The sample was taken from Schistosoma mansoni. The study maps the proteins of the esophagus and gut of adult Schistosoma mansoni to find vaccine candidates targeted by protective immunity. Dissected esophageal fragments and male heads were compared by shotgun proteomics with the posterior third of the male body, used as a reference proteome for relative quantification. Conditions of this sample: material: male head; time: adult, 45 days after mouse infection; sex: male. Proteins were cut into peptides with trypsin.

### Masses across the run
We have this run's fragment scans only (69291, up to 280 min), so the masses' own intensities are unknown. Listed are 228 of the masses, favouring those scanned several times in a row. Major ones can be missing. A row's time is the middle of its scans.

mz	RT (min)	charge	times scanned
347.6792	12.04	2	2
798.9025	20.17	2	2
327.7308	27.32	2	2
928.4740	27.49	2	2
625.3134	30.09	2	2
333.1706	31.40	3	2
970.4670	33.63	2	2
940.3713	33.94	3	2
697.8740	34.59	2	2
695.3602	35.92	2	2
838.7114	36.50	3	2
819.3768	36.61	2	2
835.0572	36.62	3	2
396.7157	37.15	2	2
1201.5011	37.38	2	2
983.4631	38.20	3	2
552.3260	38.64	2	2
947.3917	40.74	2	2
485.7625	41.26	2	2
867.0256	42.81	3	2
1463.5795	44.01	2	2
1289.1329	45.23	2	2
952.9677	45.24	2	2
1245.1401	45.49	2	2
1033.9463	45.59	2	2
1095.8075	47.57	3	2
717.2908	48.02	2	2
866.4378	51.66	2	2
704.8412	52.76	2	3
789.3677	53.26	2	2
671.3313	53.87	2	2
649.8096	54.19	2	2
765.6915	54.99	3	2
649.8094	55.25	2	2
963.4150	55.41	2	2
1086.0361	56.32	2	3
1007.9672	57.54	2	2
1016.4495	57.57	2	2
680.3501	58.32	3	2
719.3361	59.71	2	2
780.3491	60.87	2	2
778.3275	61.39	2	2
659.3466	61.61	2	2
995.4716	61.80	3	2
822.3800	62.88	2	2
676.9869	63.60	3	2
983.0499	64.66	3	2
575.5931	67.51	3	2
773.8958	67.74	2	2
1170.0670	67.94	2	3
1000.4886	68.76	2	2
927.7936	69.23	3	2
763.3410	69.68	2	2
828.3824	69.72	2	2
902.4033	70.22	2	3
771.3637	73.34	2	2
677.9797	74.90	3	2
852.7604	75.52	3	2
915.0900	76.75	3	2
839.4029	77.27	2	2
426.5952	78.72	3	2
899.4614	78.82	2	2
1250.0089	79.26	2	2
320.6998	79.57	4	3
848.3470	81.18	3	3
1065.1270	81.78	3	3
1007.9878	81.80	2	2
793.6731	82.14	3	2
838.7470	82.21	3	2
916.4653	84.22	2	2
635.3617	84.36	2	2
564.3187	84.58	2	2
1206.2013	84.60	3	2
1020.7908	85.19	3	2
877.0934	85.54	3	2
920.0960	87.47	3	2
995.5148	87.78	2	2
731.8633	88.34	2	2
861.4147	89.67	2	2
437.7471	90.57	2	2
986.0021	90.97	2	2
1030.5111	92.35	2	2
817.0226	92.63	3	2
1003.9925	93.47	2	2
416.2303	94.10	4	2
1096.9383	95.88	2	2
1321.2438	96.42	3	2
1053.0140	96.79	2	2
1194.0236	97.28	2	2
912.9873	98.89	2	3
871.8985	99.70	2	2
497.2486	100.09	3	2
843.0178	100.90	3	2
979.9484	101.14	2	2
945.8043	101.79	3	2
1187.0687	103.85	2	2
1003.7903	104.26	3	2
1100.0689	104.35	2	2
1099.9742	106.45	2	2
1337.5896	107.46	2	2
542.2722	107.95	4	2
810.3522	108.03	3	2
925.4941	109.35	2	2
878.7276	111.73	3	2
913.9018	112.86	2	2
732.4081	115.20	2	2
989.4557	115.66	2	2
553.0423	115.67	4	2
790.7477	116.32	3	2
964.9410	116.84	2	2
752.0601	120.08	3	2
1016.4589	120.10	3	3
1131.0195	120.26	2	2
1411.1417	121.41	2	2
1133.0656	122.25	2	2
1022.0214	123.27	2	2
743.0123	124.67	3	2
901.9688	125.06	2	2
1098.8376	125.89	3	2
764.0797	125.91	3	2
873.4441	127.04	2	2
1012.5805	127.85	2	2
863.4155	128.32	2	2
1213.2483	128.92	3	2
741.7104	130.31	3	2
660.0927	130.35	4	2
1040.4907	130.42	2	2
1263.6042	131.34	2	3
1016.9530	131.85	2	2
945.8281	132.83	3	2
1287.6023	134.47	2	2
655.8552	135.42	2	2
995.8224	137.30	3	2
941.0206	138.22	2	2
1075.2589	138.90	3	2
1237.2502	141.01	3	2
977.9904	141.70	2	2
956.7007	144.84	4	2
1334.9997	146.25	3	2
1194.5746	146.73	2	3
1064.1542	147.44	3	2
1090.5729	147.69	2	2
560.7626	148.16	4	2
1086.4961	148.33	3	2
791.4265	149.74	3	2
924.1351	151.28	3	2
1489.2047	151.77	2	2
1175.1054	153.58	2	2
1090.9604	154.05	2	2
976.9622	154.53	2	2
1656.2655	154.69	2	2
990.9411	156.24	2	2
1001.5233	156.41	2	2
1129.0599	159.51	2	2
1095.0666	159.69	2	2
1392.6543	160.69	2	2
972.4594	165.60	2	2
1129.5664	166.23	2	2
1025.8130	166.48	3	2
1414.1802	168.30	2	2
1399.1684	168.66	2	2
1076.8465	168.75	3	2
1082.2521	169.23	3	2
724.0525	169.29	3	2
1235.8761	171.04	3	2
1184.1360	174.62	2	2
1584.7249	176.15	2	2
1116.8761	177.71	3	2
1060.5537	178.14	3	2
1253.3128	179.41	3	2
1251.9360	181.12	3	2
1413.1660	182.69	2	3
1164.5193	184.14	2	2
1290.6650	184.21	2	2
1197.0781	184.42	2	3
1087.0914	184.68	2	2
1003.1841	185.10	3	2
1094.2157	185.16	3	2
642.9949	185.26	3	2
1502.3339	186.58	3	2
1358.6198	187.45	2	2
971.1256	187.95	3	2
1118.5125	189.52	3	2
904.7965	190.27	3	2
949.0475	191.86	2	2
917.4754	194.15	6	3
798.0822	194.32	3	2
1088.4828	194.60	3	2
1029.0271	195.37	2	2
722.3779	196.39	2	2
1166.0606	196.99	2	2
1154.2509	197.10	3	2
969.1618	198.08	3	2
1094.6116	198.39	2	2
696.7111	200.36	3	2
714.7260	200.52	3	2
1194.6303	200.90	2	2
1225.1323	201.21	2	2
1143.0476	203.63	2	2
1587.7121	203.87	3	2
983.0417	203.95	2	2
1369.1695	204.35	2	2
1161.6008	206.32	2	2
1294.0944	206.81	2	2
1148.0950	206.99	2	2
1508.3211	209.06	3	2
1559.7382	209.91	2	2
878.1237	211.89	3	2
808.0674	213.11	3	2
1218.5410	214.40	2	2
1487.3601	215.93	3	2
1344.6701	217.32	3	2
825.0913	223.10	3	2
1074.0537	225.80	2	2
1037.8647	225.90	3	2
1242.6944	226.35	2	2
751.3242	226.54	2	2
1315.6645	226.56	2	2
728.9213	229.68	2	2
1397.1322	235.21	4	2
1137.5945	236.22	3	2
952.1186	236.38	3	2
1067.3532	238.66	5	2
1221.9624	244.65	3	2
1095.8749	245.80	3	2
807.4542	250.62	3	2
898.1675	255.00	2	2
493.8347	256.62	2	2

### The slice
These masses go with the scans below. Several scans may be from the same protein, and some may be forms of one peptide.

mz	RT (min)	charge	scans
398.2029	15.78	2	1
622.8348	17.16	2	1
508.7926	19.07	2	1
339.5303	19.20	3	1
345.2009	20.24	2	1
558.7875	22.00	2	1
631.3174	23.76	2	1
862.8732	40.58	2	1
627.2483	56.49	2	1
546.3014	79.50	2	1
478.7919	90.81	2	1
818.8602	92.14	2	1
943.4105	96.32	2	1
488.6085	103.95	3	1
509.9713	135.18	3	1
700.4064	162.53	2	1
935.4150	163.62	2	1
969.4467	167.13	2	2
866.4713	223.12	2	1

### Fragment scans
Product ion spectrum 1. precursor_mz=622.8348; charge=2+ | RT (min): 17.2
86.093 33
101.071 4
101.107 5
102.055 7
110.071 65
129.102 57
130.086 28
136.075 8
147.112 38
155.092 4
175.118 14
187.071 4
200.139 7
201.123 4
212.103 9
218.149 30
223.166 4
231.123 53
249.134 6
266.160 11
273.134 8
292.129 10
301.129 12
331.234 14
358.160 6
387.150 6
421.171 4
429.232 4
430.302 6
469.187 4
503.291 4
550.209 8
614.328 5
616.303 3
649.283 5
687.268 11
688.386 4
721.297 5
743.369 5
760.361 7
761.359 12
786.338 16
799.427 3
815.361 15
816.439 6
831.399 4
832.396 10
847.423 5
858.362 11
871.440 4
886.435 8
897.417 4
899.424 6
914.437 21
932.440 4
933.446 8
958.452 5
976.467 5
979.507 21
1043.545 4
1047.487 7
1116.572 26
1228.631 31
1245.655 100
Marked peaks: 147.112 y1 +K, 218.149 y2 +A, 331.234 y3 +L, 430.302 y4 +V, 688.386 y6 +EE, 816.439 y7 +Q, 979.507 y8 +Y, 1116.572 y9 +H, 266.160 b2 +KH, 815.361 b6, 914.437 b7 +V, 129.102 y1-H2O, 130.086 y1-NH3, 200.139 y2-H2O, 201.123 y2-NH3, 799.427 y7-NH3, 249.134 b2-NH3, 897.417 b7-NH3, 101.107 a1, 886.435 a7, 614.328 parent-NH3^2, 358.160 internal EEV, 387.150 internal QEE, 421.171 internal YQE, 101.071 imm(Q), 102.055 imm(E), 110.071 imm(H), 136.075 imm(Y)
Rank 1: KHYQEEVLAK
Confidence: secure
Probable second peptide in the scan: RLESQEQSIR [z=2] - 175.118 y1, 503.291 y4, 743.369 b6, 847.423 y7, 958.452 b8, 976.467 y8

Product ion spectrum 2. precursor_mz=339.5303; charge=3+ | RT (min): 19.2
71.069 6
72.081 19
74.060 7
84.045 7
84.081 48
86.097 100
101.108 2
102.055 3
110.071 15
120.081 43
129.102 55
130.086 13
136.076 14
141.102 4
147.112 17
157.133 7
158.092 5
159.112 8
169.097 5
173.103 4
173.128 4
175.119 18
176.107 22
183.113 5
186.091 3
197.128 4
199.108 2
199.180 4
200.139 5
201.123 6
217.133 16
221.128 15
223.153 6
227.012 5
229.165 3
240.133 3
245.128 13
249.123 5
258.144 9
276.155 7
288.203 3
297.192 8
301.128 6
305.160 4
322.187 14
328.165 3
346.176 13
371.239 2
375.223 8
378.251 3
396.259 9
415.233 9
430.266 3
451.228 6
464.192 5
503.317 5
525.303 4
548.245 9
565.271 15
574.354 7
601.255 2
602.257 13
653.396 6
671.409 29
Marked peaks: 147.112 y1 +K, 74.060 y1^2, 276.155 y2 +E, 375.223 y3 +V, 503.317 y4 +K, 574.354 y5 +A, 671.409 y6 +P, 245.128 b2 +PF, 346.176 b3 +T, 129.102 y1-H2O, 130.086 y1-NH3, 258.144 y2-H2O, 653.396 y6-H2O, 328.165 b3-H2O, 217.133 a2, 297.192 internal PAK, 396.259 internal PAKV, 525.303 internal PAKVE, 72.081 imm(V), 84.045 imm(E-H2O), 84.081 imm(K-NH3), 101.108 imm(K), 102.055 imm(E), 120.081 imm(F)
Rank 1: PFTPAKVEK
Confidence: secure

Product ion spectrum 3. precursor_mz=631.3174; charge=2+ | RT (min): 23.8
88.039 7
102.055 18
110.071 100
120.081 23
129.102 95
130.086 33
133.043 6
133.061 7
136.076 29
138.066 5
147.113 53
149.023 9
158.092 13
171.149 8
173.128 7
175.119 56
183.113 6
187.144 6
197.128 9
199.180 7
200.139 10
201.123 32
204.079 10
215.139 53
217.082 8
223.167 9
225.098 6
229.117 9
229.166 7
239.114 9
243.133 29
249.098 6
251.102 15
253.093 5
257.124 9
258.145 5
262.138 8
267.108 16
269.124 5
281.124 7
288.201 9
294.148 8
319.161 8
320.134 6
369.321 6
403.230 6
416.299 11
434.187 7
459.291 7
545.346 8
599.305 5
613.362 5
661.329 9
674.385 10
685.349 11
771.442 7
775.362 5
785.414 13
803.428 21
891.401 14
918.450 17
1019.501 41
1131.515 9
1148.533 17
Marked peaks: 147.113 y1 +K, 416.299 y3 +LR, 545.346 y4 +E, 674.385 y5 +E, 803.428 y6 +E, 918.450 y7 +D, 1019.501 y8 +T, 1148.533 y9 +E, 243.133 b2 +IE, 129.102 y1-H2O, 130.086 y1-NH3, 785.414 y6-H2O, 1131.515 y9-NH3, 215.139 a2, 88.039 imm(D), 102.055 imm(E)
Rank 1: IETDEEELRK
Confidence: secure

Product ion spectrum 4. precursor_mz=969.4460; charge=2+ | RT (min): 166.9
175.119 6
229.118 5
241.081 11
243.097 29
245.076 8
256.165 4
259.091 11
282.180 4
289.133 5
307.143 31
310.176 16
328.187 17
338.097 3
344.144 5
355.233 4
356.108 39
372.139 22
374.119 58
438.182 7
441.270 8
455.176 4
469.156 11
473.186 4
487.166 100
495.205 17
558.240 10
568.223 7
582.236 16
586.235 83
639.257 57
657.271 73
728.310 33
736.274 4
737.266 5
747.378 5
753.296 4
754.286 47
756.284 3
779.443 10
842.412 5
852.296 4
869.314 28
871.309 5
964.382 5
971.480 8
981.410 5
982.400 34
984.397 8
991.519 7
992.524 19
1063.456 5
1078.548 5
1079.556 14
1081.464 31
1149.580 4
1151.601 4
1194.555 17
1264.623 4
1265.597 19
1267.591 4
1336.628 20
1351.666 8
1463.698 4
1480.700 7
Marked peaks: none made
Rank 1: no confident match

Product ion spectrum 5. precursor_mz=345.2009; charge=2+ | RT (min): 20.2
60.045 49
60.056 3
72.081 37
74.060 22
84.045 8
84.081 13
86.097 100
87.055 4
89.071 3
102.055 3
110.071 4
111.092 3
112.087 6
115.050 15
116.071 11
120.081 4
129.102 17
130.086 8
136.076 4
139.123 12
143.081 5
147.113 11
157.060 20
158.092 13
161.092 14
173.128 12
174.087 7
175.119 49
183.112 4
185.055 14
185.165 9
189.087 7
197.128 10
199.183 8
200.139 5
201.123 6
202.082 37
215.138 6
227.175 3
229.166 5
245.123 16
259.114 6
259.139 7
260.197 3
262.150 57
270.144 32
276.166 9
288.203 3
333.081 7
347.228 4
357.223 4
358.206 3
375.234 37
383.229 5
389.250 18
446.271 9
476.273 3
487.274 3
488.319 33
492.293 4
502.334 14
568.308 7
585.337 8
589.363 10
Marked peaks: 175.119 y1 +R, 276.166 y2 +T, 375.234 y3 +V, 488.319 y4 +I, 202.082 b3 +GSG, 158.092 y1-NH3, 259.139 y2-NH3, 357.223 y3-H2O, 358.206 y3-NH3, 174.087 a3, 60.045 imm(S), 72.081 imm(V), 74.060 imm(T), 86.097 imm(L/I), 112.087 imm(R-NH3)
Rank 1: GSGIVTR
Confidence: uncertain

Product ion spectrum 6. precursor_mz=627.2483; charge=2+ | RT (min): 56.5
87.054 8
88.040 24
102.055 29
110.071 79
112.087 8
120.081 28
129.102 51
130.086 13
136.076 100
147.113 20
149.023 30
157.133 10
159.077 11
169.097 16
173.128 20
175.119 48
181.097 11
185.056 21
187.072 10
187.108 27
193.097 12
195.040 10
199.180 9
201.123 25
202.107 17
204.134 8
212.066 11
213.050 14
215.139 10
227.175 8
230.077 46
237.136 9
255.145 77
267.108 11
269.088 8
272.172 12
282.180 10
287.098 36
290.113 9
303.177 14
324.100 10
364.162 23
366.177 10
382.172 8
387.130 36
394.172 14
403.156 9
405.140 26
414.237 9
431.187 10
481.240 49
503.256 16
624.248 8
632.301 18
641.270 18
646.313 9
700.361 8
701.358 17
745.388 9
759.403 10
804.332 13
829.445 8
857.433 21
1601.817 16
Marked peaks: 255.145 y2 +HV, 481.240 y4 +PE, 641.270 y5 +C(cam), 804.332 y6 +Y, 230.077 b2 +DN, 287.098 b3 +G, 237.136 y2-H2O, 366.177 y3-H2O, 212.066 b2-H2O, 213.050 b2-NH3, 269.088 b3-H2O, 88.040 a1, 364.162 internal PEH, 387.130 internal C(cam)PE, 87.054 imm(N), 102.055 imm(E), 110.071 imm(H), 136.076 imm(Y)
Rank 1: DNGYYC(cam)PEHV
Confidence: secure

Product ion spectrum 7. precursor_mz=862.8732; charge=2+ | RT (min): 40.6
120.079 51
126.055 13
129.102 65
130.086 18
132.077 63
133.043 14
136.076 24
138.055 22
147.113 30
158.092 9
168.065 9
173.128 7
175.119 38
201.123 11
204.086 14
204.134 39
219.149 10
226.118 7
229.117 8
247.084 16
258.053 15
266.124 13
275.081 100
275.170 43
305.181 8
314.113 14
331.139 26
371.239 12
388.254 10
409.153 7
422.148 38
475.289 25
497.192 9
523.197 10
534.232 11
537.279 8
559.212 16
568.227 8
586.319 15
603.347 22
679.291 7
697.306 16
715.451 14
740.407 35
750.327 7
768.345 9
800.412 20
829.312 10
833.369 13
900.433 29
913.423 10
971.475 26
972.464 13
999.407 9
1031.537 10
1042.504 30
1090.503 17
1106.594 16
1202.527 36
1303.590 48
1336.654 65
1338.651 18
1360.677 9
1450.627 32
Marked peaks: 147.113 y1 +K, 204.134 y2 +G, 275.170 y3 +A, 388.254 y4 +L, 475.289 y5 +S, 603.347 y6 +Q, 740.407 y7 +H, 900.433 y8 +C(cam), 971.475 y9 +A, 1042.504 y10 +A, 1202.527 y11 +C(cam), 1303.590 y12 +T, 275.081 b2 +NC(cam), 422.148 b3 +F, 523.197 b4 +T, 129.102 y1-H2O, 130.086 y1-NH3, 586.319 y6-NH3, 258.053 b2-NH3, 247.084 a2, 173.128 internal SL-CO, 201.123 internal SL, 266.124 internal HQ, 409.153 internal C(cam)FT, 497.192 internal AC(cam)HQ, 120.079 imm(F), 133.043 imm(C(cam))
Rank 1: NC(cam)FTC(cam)AAC(cam)HQSLAGK
Confidence: probable

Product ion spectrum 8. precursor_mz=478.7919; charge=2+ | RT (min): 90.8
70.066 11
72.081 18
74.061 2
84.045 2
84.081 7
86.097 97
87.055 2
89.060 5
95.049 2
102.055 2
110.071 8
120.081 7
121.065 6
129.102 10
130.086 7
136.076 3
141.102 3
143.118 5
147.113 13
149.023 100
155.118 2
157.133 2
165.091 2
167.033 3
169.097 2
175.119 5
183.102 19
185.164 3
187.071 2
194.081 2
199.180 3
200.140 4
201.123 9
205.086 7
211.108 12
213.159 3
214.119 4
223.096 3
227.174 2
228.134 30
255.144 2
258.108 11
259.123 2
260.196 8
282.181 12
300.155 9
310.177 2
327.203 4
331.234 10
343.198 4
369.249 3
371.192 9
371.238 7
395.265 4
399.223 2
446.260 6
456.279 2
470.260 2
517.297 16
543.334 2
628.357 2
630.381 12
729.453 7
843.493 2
Marked peaks: 147.113 y1 +K, 260.196 y2 +L, 331.234 y3 +A, 446.260 y4 +D, 517.297 y5 +A, 630.381 y6 +L, 729.453 y7 +V, 843.493 y8 +N, 228.134 b2 +LN, 327.203 b3 +V, 129.102 y1-H2O, 130.086 y1-NH3, 211.108 b2-NH3, 310.177 b3-NH3, 200.140 a2, 185.164 internal VL-CO, 187.071 internal AD, 213.159 internal VL, 214.119 internal NV, 258.108 internal ADA, 300.155 internal LAD, 371.192 internal LADA, 399.223 internal VLAD, 72.081 imm(V), 84.081 imm(K-NH3), 86.097 imm(L/I), 87.055 imm(N)
Rank 1: LNVLADALK
Confidence: secure

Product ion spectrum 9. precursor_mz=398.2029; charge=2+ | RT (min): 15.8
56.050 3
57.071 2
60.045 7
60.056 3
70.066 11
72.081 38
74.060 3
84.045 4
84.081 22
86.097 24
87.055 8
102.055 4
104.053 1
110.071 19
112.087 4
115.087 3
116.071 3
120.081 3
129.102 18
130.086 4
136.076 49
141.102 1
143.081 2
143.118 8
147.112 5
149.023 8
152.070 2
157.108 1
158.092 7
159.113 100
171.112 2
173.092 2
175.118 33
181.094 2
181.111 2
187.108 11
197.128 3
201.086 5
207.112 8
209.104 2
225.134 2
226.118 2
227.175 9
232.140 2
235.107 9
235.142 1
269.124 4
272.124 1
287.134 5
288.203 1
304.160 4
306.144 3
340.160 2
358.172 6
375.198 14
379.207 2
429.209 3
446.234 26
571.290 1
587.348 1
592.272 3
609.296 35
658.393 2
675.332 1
Marked peaks: 175.118 y1 +R, 304.160 y2 +E, 375.198 y3 +A, 446.234 y4 +A, 609.296 y5 +Y, 187.108 b2 +SV, 157.108 y1-H2O, 158.092 y1-NH3, 287.134 y2-NH3, 358.172 y3-NH3, 429.209 y4-NH3, 592.272 y5-NH3, 60.045 a1, 159.113 a2, 115.087 internal AA-CO, 143.081 internal AA, 173.092 internal AE-CO, 201.086 internal AE, 207.112 internal YA-CO, 235.107 internal YA, 272.124 internal AAE, 306.144 internal YAA, 72.081 imm(V), 84.045 imm(E-H2O), 102.055 imm(E), 112.087 imm(R-NH3), 136.076 imm(Y)
Rank 1: SVYAAER
Confidence: secure

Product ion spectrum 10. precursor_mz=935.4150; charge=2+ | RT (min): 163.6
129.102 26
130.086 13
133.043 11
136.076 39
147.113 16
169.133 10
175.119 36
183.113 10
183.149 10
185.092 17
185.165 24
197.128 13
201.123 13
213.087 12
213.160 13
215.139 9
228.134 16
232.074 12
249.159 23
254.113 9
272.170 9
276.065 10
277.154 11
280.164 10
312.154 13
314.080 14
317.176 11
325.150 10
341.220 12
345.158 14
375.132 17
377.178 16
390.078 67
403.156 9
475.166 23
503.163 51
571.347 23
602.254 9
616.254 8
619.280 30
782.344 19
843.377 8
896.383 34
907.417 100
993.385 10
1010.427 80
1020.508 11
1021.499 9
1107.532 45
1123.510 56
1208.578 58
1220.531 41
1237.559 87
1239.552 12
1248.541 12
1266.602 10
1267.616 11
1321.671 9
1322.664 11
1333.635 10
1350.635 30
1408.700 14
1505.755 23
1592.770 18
Marked peaks: 175.119 y1 +R, 377.178 y3 +SD, 619.280 y5 +NQ, 782.344 y6 +Y, 896.383 y7 +N, 1010.427 y8 +N, 1123.510 y9 +L, 1237.559 y10 +N, 1350.635 y11 +L, 276.065 b2 +C(cam)D, 602.254 y5-NH3, 1220.531 y10-NH3, 843.377 b7-NH3, 133.043 a1, 341.220 internal LLN, 136.076 imm(Y)
Rank 1: C(cam)DMLLNLNNYNQSDR
Confidence: secure

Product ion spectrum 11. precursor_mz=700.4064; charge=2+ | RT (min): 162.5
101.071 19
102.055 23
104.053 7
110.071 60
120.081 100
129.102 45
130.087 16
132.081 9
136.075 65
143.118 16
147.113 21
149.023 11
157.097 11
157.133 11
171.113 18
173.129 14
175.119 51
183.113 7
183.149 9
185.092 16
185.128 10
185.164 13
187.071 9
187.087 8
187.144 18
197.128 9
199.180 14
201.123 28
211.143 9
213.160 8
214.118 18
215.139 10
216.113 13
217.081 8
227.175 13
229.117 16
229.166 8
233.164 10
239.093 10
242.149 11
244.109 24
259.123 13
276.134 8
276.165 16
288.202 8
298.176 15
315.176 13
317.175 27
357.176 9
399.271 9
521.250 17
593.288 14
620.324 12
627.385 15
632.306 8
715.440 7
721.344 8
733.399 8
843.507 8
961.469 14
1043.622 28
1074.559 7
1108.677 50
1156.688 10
Marked peaks: 175.119 y1 +R, 288.202 y2 +L, 715.440 y6, 843.507 y7 +Q, 1043.622 y9 +SL, 1156.688 y10 +L, 244.109 b2 +GW, 216.113 a2, 101.071 imm(Q)
Rank 1: GWLSLQNVTLLR
Confidence: probable

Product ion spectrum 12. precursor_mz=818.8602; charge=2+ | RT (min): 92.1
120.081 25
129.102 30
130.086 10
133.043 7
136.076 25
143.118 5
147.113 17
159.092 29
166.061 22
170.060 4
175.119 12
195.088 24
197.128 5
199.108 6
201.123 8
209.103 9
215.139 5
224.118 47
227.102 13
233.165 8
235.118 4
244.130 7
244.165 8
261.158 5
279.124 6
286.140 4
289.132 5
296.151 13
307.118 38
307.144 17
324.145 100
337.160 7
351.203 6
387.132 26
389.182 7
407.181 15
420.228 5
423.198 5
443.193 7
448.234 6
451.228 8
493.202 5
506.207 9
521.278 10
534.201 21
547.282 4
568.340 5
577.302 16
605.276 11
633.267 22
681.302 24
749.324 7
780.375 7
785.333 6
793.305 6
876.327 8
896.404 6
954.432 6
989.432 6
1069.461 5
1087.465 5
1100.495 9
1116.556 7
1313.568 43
Marked peaks: 147.113 y1 +K, 307.144 y2 +C(cam), 420.228 y3 +I, 521.278 y4 +T, 681.302 y5 +C(cam), 780.375 y6 +V, 1087.465 y8 +C(cam)F, 1313.568 y10 +PE, 324.145 b2 +WH, 129.102 y1-H2O, 130.086 y1-NH3, 289.132 y2-H2O, 1069.461 y8-H2O, 296.151 a2, 387.132 internal PEC(cam), 534.201 internal PEC(cam)F, 633.267 internal PEC(cam)FV, 793.305 internal PEC(cam)FVC(cam), 120.081 imm(F), 133.043 imm(C(cam)), 159.092 imm(W)
Rank 1: WHPEC(cam)FVC(cam)TIC(cam)K
Confidence: secure

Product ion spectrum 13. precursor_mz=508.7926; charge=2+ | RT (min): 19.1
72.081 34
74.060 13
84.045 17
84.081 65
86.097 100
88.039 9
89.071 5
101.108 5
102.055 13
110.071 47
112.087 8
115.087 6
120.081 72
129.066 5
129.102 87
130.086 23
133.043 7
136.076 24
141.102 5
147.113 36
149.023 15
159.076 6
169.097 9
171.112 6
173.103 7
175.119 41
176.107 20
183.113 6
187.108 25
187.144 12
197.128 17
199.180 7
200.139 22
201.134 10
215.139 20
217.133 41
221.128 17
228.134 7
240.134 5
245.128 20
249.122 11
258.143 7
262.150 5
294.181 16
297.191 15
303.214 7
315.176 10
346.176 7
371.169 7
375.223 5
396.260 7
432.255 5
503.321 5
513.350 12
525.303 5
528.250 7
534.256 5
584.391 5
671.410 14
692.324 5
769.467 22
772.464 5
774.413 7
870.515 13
Same neutral mass as scan 2, in a different charge state and at about the same time. Recurring here: that scan's b2, b3, y1, y3, y4 and y6.
Marked peaks: 147.113 y1 +K, 375.223 y3 +VE, 503.321 y4 +K, 671.410 y6 +PA, 772.464 y7 +T, 245.128 b2 +PF, 346.176 b3 +T, 129.102 y1-H2O, 130.086 y1-NH3, 258.143 y2-H2O, 217.133 a2, 297.191 internal PAK, 396.260 internal PAKV, 525.303 internal PAKVE, 72.081 imm(V), 74.060 imm(T), 84.045 imm(E-H2O), 84.081 imm(K-NH3), 101.108 imm(K), 102.055 imm(E), 120.081 imm(F)
Rank 1: PFTPAKVEK
Confidence: secure

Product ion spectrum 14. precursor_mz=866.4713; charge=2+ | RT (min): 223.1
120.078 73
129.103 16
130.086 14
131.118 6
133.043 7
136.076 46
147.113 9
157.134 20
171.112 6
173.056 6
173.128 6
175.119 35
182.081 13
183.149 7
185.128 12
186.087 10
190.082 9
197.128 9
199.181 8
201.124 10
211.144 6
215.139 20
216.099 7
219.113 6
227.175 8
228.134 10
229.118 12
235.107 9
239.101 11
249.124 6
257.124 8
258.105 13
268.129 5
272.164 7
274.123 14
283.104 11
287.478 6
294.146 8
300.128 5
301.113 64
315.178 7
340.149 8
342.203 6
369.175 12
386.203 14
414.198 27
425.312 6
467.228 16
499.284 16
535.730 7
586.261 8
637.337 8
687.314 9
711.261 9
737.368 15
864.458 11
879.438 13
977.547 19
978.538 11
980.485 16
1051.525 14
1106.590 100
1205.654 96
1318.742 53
Marked peaks: none made
Rank 1: no confident match

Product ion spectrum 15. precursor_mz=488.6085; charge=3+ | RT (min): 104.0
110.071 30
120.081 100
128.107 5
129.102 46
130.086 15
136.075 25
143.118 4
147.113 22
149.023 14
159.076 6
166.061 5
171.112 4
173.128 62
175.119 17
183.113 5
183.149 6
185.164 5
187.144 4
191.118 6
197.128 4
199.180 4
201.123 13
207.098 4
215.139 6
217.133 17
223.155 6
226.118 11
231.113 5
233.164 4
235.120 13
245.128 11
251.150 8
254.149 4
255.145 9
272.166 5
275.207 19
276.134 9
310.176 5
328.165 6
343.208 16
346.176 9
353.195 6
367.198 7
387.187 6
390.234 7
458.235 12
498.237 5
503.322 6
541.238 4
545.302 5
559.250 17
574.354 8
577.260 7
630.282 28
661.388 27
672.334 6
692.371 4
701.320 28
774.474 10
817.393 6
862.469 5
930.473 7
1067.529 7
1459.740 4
Marked peaks: 147.113 y1 +K, 275.207 y2 +K, 390.234 y3 +D, 503.322 y4 +L, 574.354 y5 +A, 661.388 y6 +S, 774.474 y7 +L, 245.128 b2 +PF, 346.176 b3 +T, 577.260 b6 +SGS, 129.102 y1-H2O, 130.086 y1-NH3, 328.165 b3-H2O, 559.250 b6-H2O, 672.334 b7-H2O, 217.133 a2, 387.187 internal SALD, 120.081 imm(F)
Rank 1: PFTSGSILSALDKK
Confidence: secure

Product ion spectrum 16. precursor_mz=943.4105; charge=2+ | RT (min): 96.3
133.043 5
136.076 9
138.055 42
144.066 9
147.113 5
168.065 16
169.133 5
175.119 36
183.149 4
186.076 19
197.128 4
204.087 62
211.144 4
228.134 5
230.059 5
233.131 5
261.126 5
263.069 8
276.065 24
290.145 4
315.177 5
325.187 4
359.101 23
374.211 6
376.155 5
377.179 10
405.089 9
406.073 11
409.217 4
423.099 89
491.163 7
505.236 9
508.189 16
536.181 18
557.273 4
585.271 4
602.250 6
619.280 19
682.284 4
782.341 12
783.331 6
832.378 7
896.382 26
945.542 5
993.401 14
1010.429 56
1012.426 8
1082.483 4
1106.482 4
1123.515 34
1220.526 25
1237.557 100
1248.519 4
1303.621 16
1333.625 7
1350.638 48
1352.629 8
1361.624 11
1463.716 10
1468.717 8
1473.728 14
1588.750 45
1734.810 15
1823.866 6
Against scan 10, this peptide measures about 15.99 Da heavier. The peaks in common include scan 10's y3, y5, y6, y7, y8, y9, y10 and y11.
Marked peaks: 175.119 y1 +R, 290.145 y2 +D, 377.179 y3 +S, 505.236 y4 +Q, 619.280 y5 +N, 782.341 y6 +Y, 896.382 y7 +N, 1010.429 y8 +N, 1123.515 y9 +L, 1237.557 y10 +N, 1350.638 y11 +L, 1463.716 y12 +L, 276.065 b2 +C(cam)D, 423.099 b3 +M(ox), 536.181 b4 +L, 602.250 y5-NH3, 993.401 y8-NH3, 1106.482 y9-NH3, 1220.526 y10-NH3, 1333.625 y11-NH3, 359.101 b3-CH4SO, 405.089 b3-H2O, 585.271 b5-CH4SO, 133.043 a1, 508.189 a4, 228.134 internal LN, 233.131 internal M(ox)L-CO, 261.126 internal M(ox)L, 263.069 internal DM(ox), 374.211 internal M(ox)LL, 376.155 internal DM(ox)L, 136.076 imm(Y)
Rank 1: C(cam)DM(ox)LLNLNNYNQSDR
Confidence: secure

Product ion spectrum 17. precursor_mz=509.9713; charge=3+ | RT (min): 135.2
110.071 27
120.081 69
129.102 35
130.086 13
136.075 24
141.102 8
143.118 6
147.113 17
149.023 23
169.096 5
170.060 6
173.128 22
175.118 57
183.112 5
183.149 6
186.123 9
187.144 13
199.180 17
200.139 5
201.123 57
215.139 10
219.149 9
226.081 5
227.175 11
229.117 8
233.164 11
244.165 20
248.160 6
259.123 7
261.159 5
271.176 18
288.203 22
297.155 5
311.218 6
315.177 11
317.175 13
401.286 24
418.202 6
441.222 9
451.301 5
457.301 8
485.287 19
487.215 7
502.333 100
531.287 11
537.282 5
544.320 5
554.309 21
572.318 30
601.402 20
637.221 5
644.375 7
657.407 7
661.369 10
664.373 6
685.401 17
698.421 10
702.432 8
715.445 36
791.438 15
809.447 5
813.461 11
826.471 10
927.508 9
Compared with scan 11, this peptide measures about 128.09 Da heavier. Recurring here: scan 11's y1, y2 and y6.
Marked peaks: 175.118 y1 +R, 288.203 y2 +L, 401.286 y3 +L, 502.333 y4 +T, 601.402 y5 +V, 715.445 y6 +N, 186.123 b2 +KG, 485.287 b4 +WL, 572.318 b5 +S, 685.401 b6 +L, 813.461 b7 +Q, 927.508 b8 +N, 271.176 y2-NH3, 698.421 y6-NH3, 826.471 y7-NH3, 169.096 b2-NH3, 554.309 b5-H2O, 544.320 a5, 657.407 a6, 173.128 internal LS-CO, 183.112 internal LS-H2O, 187.144 internal TL-CO, 199.180 internal LL-CO, 201.123 internal LS, 215.139 internal TL, 227.175 internal LL
Rank 1: KGWLSLQNVTLLR
Confidence: secure

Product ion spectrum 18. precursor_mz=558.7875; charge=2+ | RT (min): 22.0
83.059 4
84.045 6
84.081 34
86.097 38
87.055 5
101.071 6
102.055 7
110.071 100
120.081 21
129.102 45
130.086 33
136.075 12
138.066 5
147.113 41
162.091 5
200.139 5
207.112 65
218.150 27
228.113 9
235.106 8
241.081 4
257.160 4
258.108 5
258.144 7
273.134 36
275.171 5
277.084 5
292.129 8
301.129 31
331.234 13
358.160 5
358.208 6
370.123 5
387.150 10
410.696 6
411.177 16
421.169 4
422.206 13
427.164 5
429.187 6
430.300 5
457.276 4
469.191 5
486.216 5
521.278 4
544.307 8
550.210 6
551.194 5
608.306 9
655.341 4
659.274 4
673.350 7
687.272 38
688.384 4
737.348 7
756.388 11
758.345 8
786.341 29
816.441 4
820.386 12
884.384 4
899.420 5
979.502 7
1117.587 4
Against scan 1, this peptide measures about 128.09 Da lighter. The peaks in common include that scan's y1, y2, y3, y4, y6, y7 and y8. Moved by the same mass: that scan's b6 to 687.272 (b5 here), b7 to 786.341 (b6 here).
Marked peaks: 147.113 y1 +K, 218.150 y2 +A, 331.234 y3 +L, 430.300 y4 +V, 688.384 y6 +EE, 816.441 y7 +Q, 979.502 y8 +Y, 301.129 b2 +HY, 429.187 b3 +Q, 687.272 b5 +EE, 786.341 b6 +V, 899.420 b7 +L, 129.102 y1-H2O, 130.086 y1-NH3, 200.139 y2-H2O, 411.177 b3-H2O, 273.134 a2, 659.274 a5, 758.345 a6, 258.108 internal QE, 292.129 internal YQ, 358.160 internal EEV, 387.150 internal QEE, 421.169 internal YQE, 486.216 internal QEEV, 550.210 internal YQEE, 84.045 imm(E-H2O), 84.081 imm(K-NH3), 86.097 imm(L/I), 101.071 imm(Q), 102.055 imm(E), 110.071 imm(H), 136.075 imm(Y)
Rank 1: HYQEEVLAK
Confidence: secure

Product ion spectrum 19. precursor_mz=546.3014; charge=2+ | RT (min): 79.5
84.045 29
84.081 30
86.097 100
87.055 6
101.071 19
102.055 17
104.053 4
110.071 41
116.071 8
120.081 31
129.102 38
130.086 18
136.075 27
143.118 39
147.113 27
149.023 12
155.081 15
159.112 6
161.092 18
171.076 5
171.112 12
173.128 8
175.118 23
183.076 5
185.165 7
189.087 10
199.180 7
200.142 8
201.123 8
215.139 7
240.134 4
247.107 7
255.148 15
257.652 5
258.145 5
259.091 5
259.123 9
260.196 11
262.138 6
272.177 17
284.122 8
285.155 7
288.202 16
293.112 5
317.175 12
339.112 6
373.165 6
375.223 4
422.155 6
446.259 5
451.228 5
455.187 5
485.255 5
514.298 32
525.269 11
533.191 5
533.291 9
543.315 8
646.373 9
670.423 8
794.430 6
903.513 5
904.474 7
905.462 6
Marked peaks: 147.113 y1 +K, 262.138 y2 +D, 375.223 y3 +L, 446.259 y4 +A, 533.291 y5 +S, 646.373 y6 +L, 903.513 y9 +GSI, 189.087 b2 +TS, 129.102 y1-H2O, 130.086 y1-NH3, 258.145 y5-H2O^2, 171.076 b2-H2O, 161.092 a2, 84.081 imm(K-NH3), 86.097 imm(L/I)
Rank 1: TSGSILSALDK
Confidence: secure

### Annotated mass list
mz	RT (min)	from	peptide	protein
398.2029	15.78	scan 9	SVYAAER	Crp-related (G4V7B6)
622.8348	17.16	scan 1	KHYQEEVLAK	Crp-related (G4V7B6)
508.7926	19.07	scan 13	PFTPAKVEK	Crp-related (G4V7B6)
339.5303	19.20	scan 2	PFTPAKVEK	Crp-related (G4V7B6)
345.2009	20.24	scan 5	GSGIVTR (only a guess)	dynamin GTPase (A0A5K4EDF9), if the peptide is right
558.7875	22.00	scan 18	HYQEEVLAK	Crp-related (G4V7B6)
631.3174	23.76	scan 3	IETDEEELRK	dynamin GTPase (A0A5K4EDF9)
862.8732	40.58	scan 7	NC(cam)FTC(cam)AAC(cam)HQSLAGK	Putative four and A half lim domains (A0A3Q0KCF3)
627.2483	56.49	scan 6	DNGYYC(cam)PEHV	Putative four and A half lim domains (A0A3Q0KCF3)
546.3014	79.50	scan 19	TSGSILSALDK	Putative four and A half lim domains (A0A3Q0KCF3)
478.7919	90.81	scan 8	LNVLADALK	Putative 30s ribosomal protein S8 (G4VGR1)
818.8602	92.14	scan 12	WHPEC(cam)FVC(cam)TIC(cam)K	Putative four and A half lim domains (A0A3Q0KCF3)
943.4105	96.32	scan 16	C(cam)DM(ox)LLNLNNYNQSDR	Crp-related (G4V7B6)
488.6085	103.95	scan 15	PFTSGSILSALDKK	Putative four and A half lim domains (A0A3Q0KCF3)
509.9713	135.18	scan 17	KGWLSLQNVTLLR	dynamin GTPase (A0A5K4EDF9)
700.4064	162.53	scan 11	GWLSLQNVTLLR	dynamin GTPase (A0A5K4EDF9)
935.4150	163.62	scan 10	C(cam)DMLLNLNNYNQSDR	Crp-related (G4V7B6)
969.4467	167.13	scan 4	not assigned	-
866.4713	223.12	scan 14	not assigned	-

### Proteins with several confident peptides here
- Scans 1, 2, 9, 10, 13, 16 and 18: 5 peptides of Crp-related (G4V7B6). These scans cover residues 2-10, 17-23, 41-55 and 61-70 of its 76 residues.
- Scans 3, 11 and 17: 3 peptides of dynamin GTPase (A0A5K4EDF9). These scans cover residues 378-387 and 522-534 of its 865 residues. Scan 5 may belong here too.
- Scans 6, 7, 12, 15 and 19: 5 peptides of Putative four and A half lim domains (A0A3Q0KCF3). These scans cover residues 12-37, 90-104 and 110-119 of its 119 residues.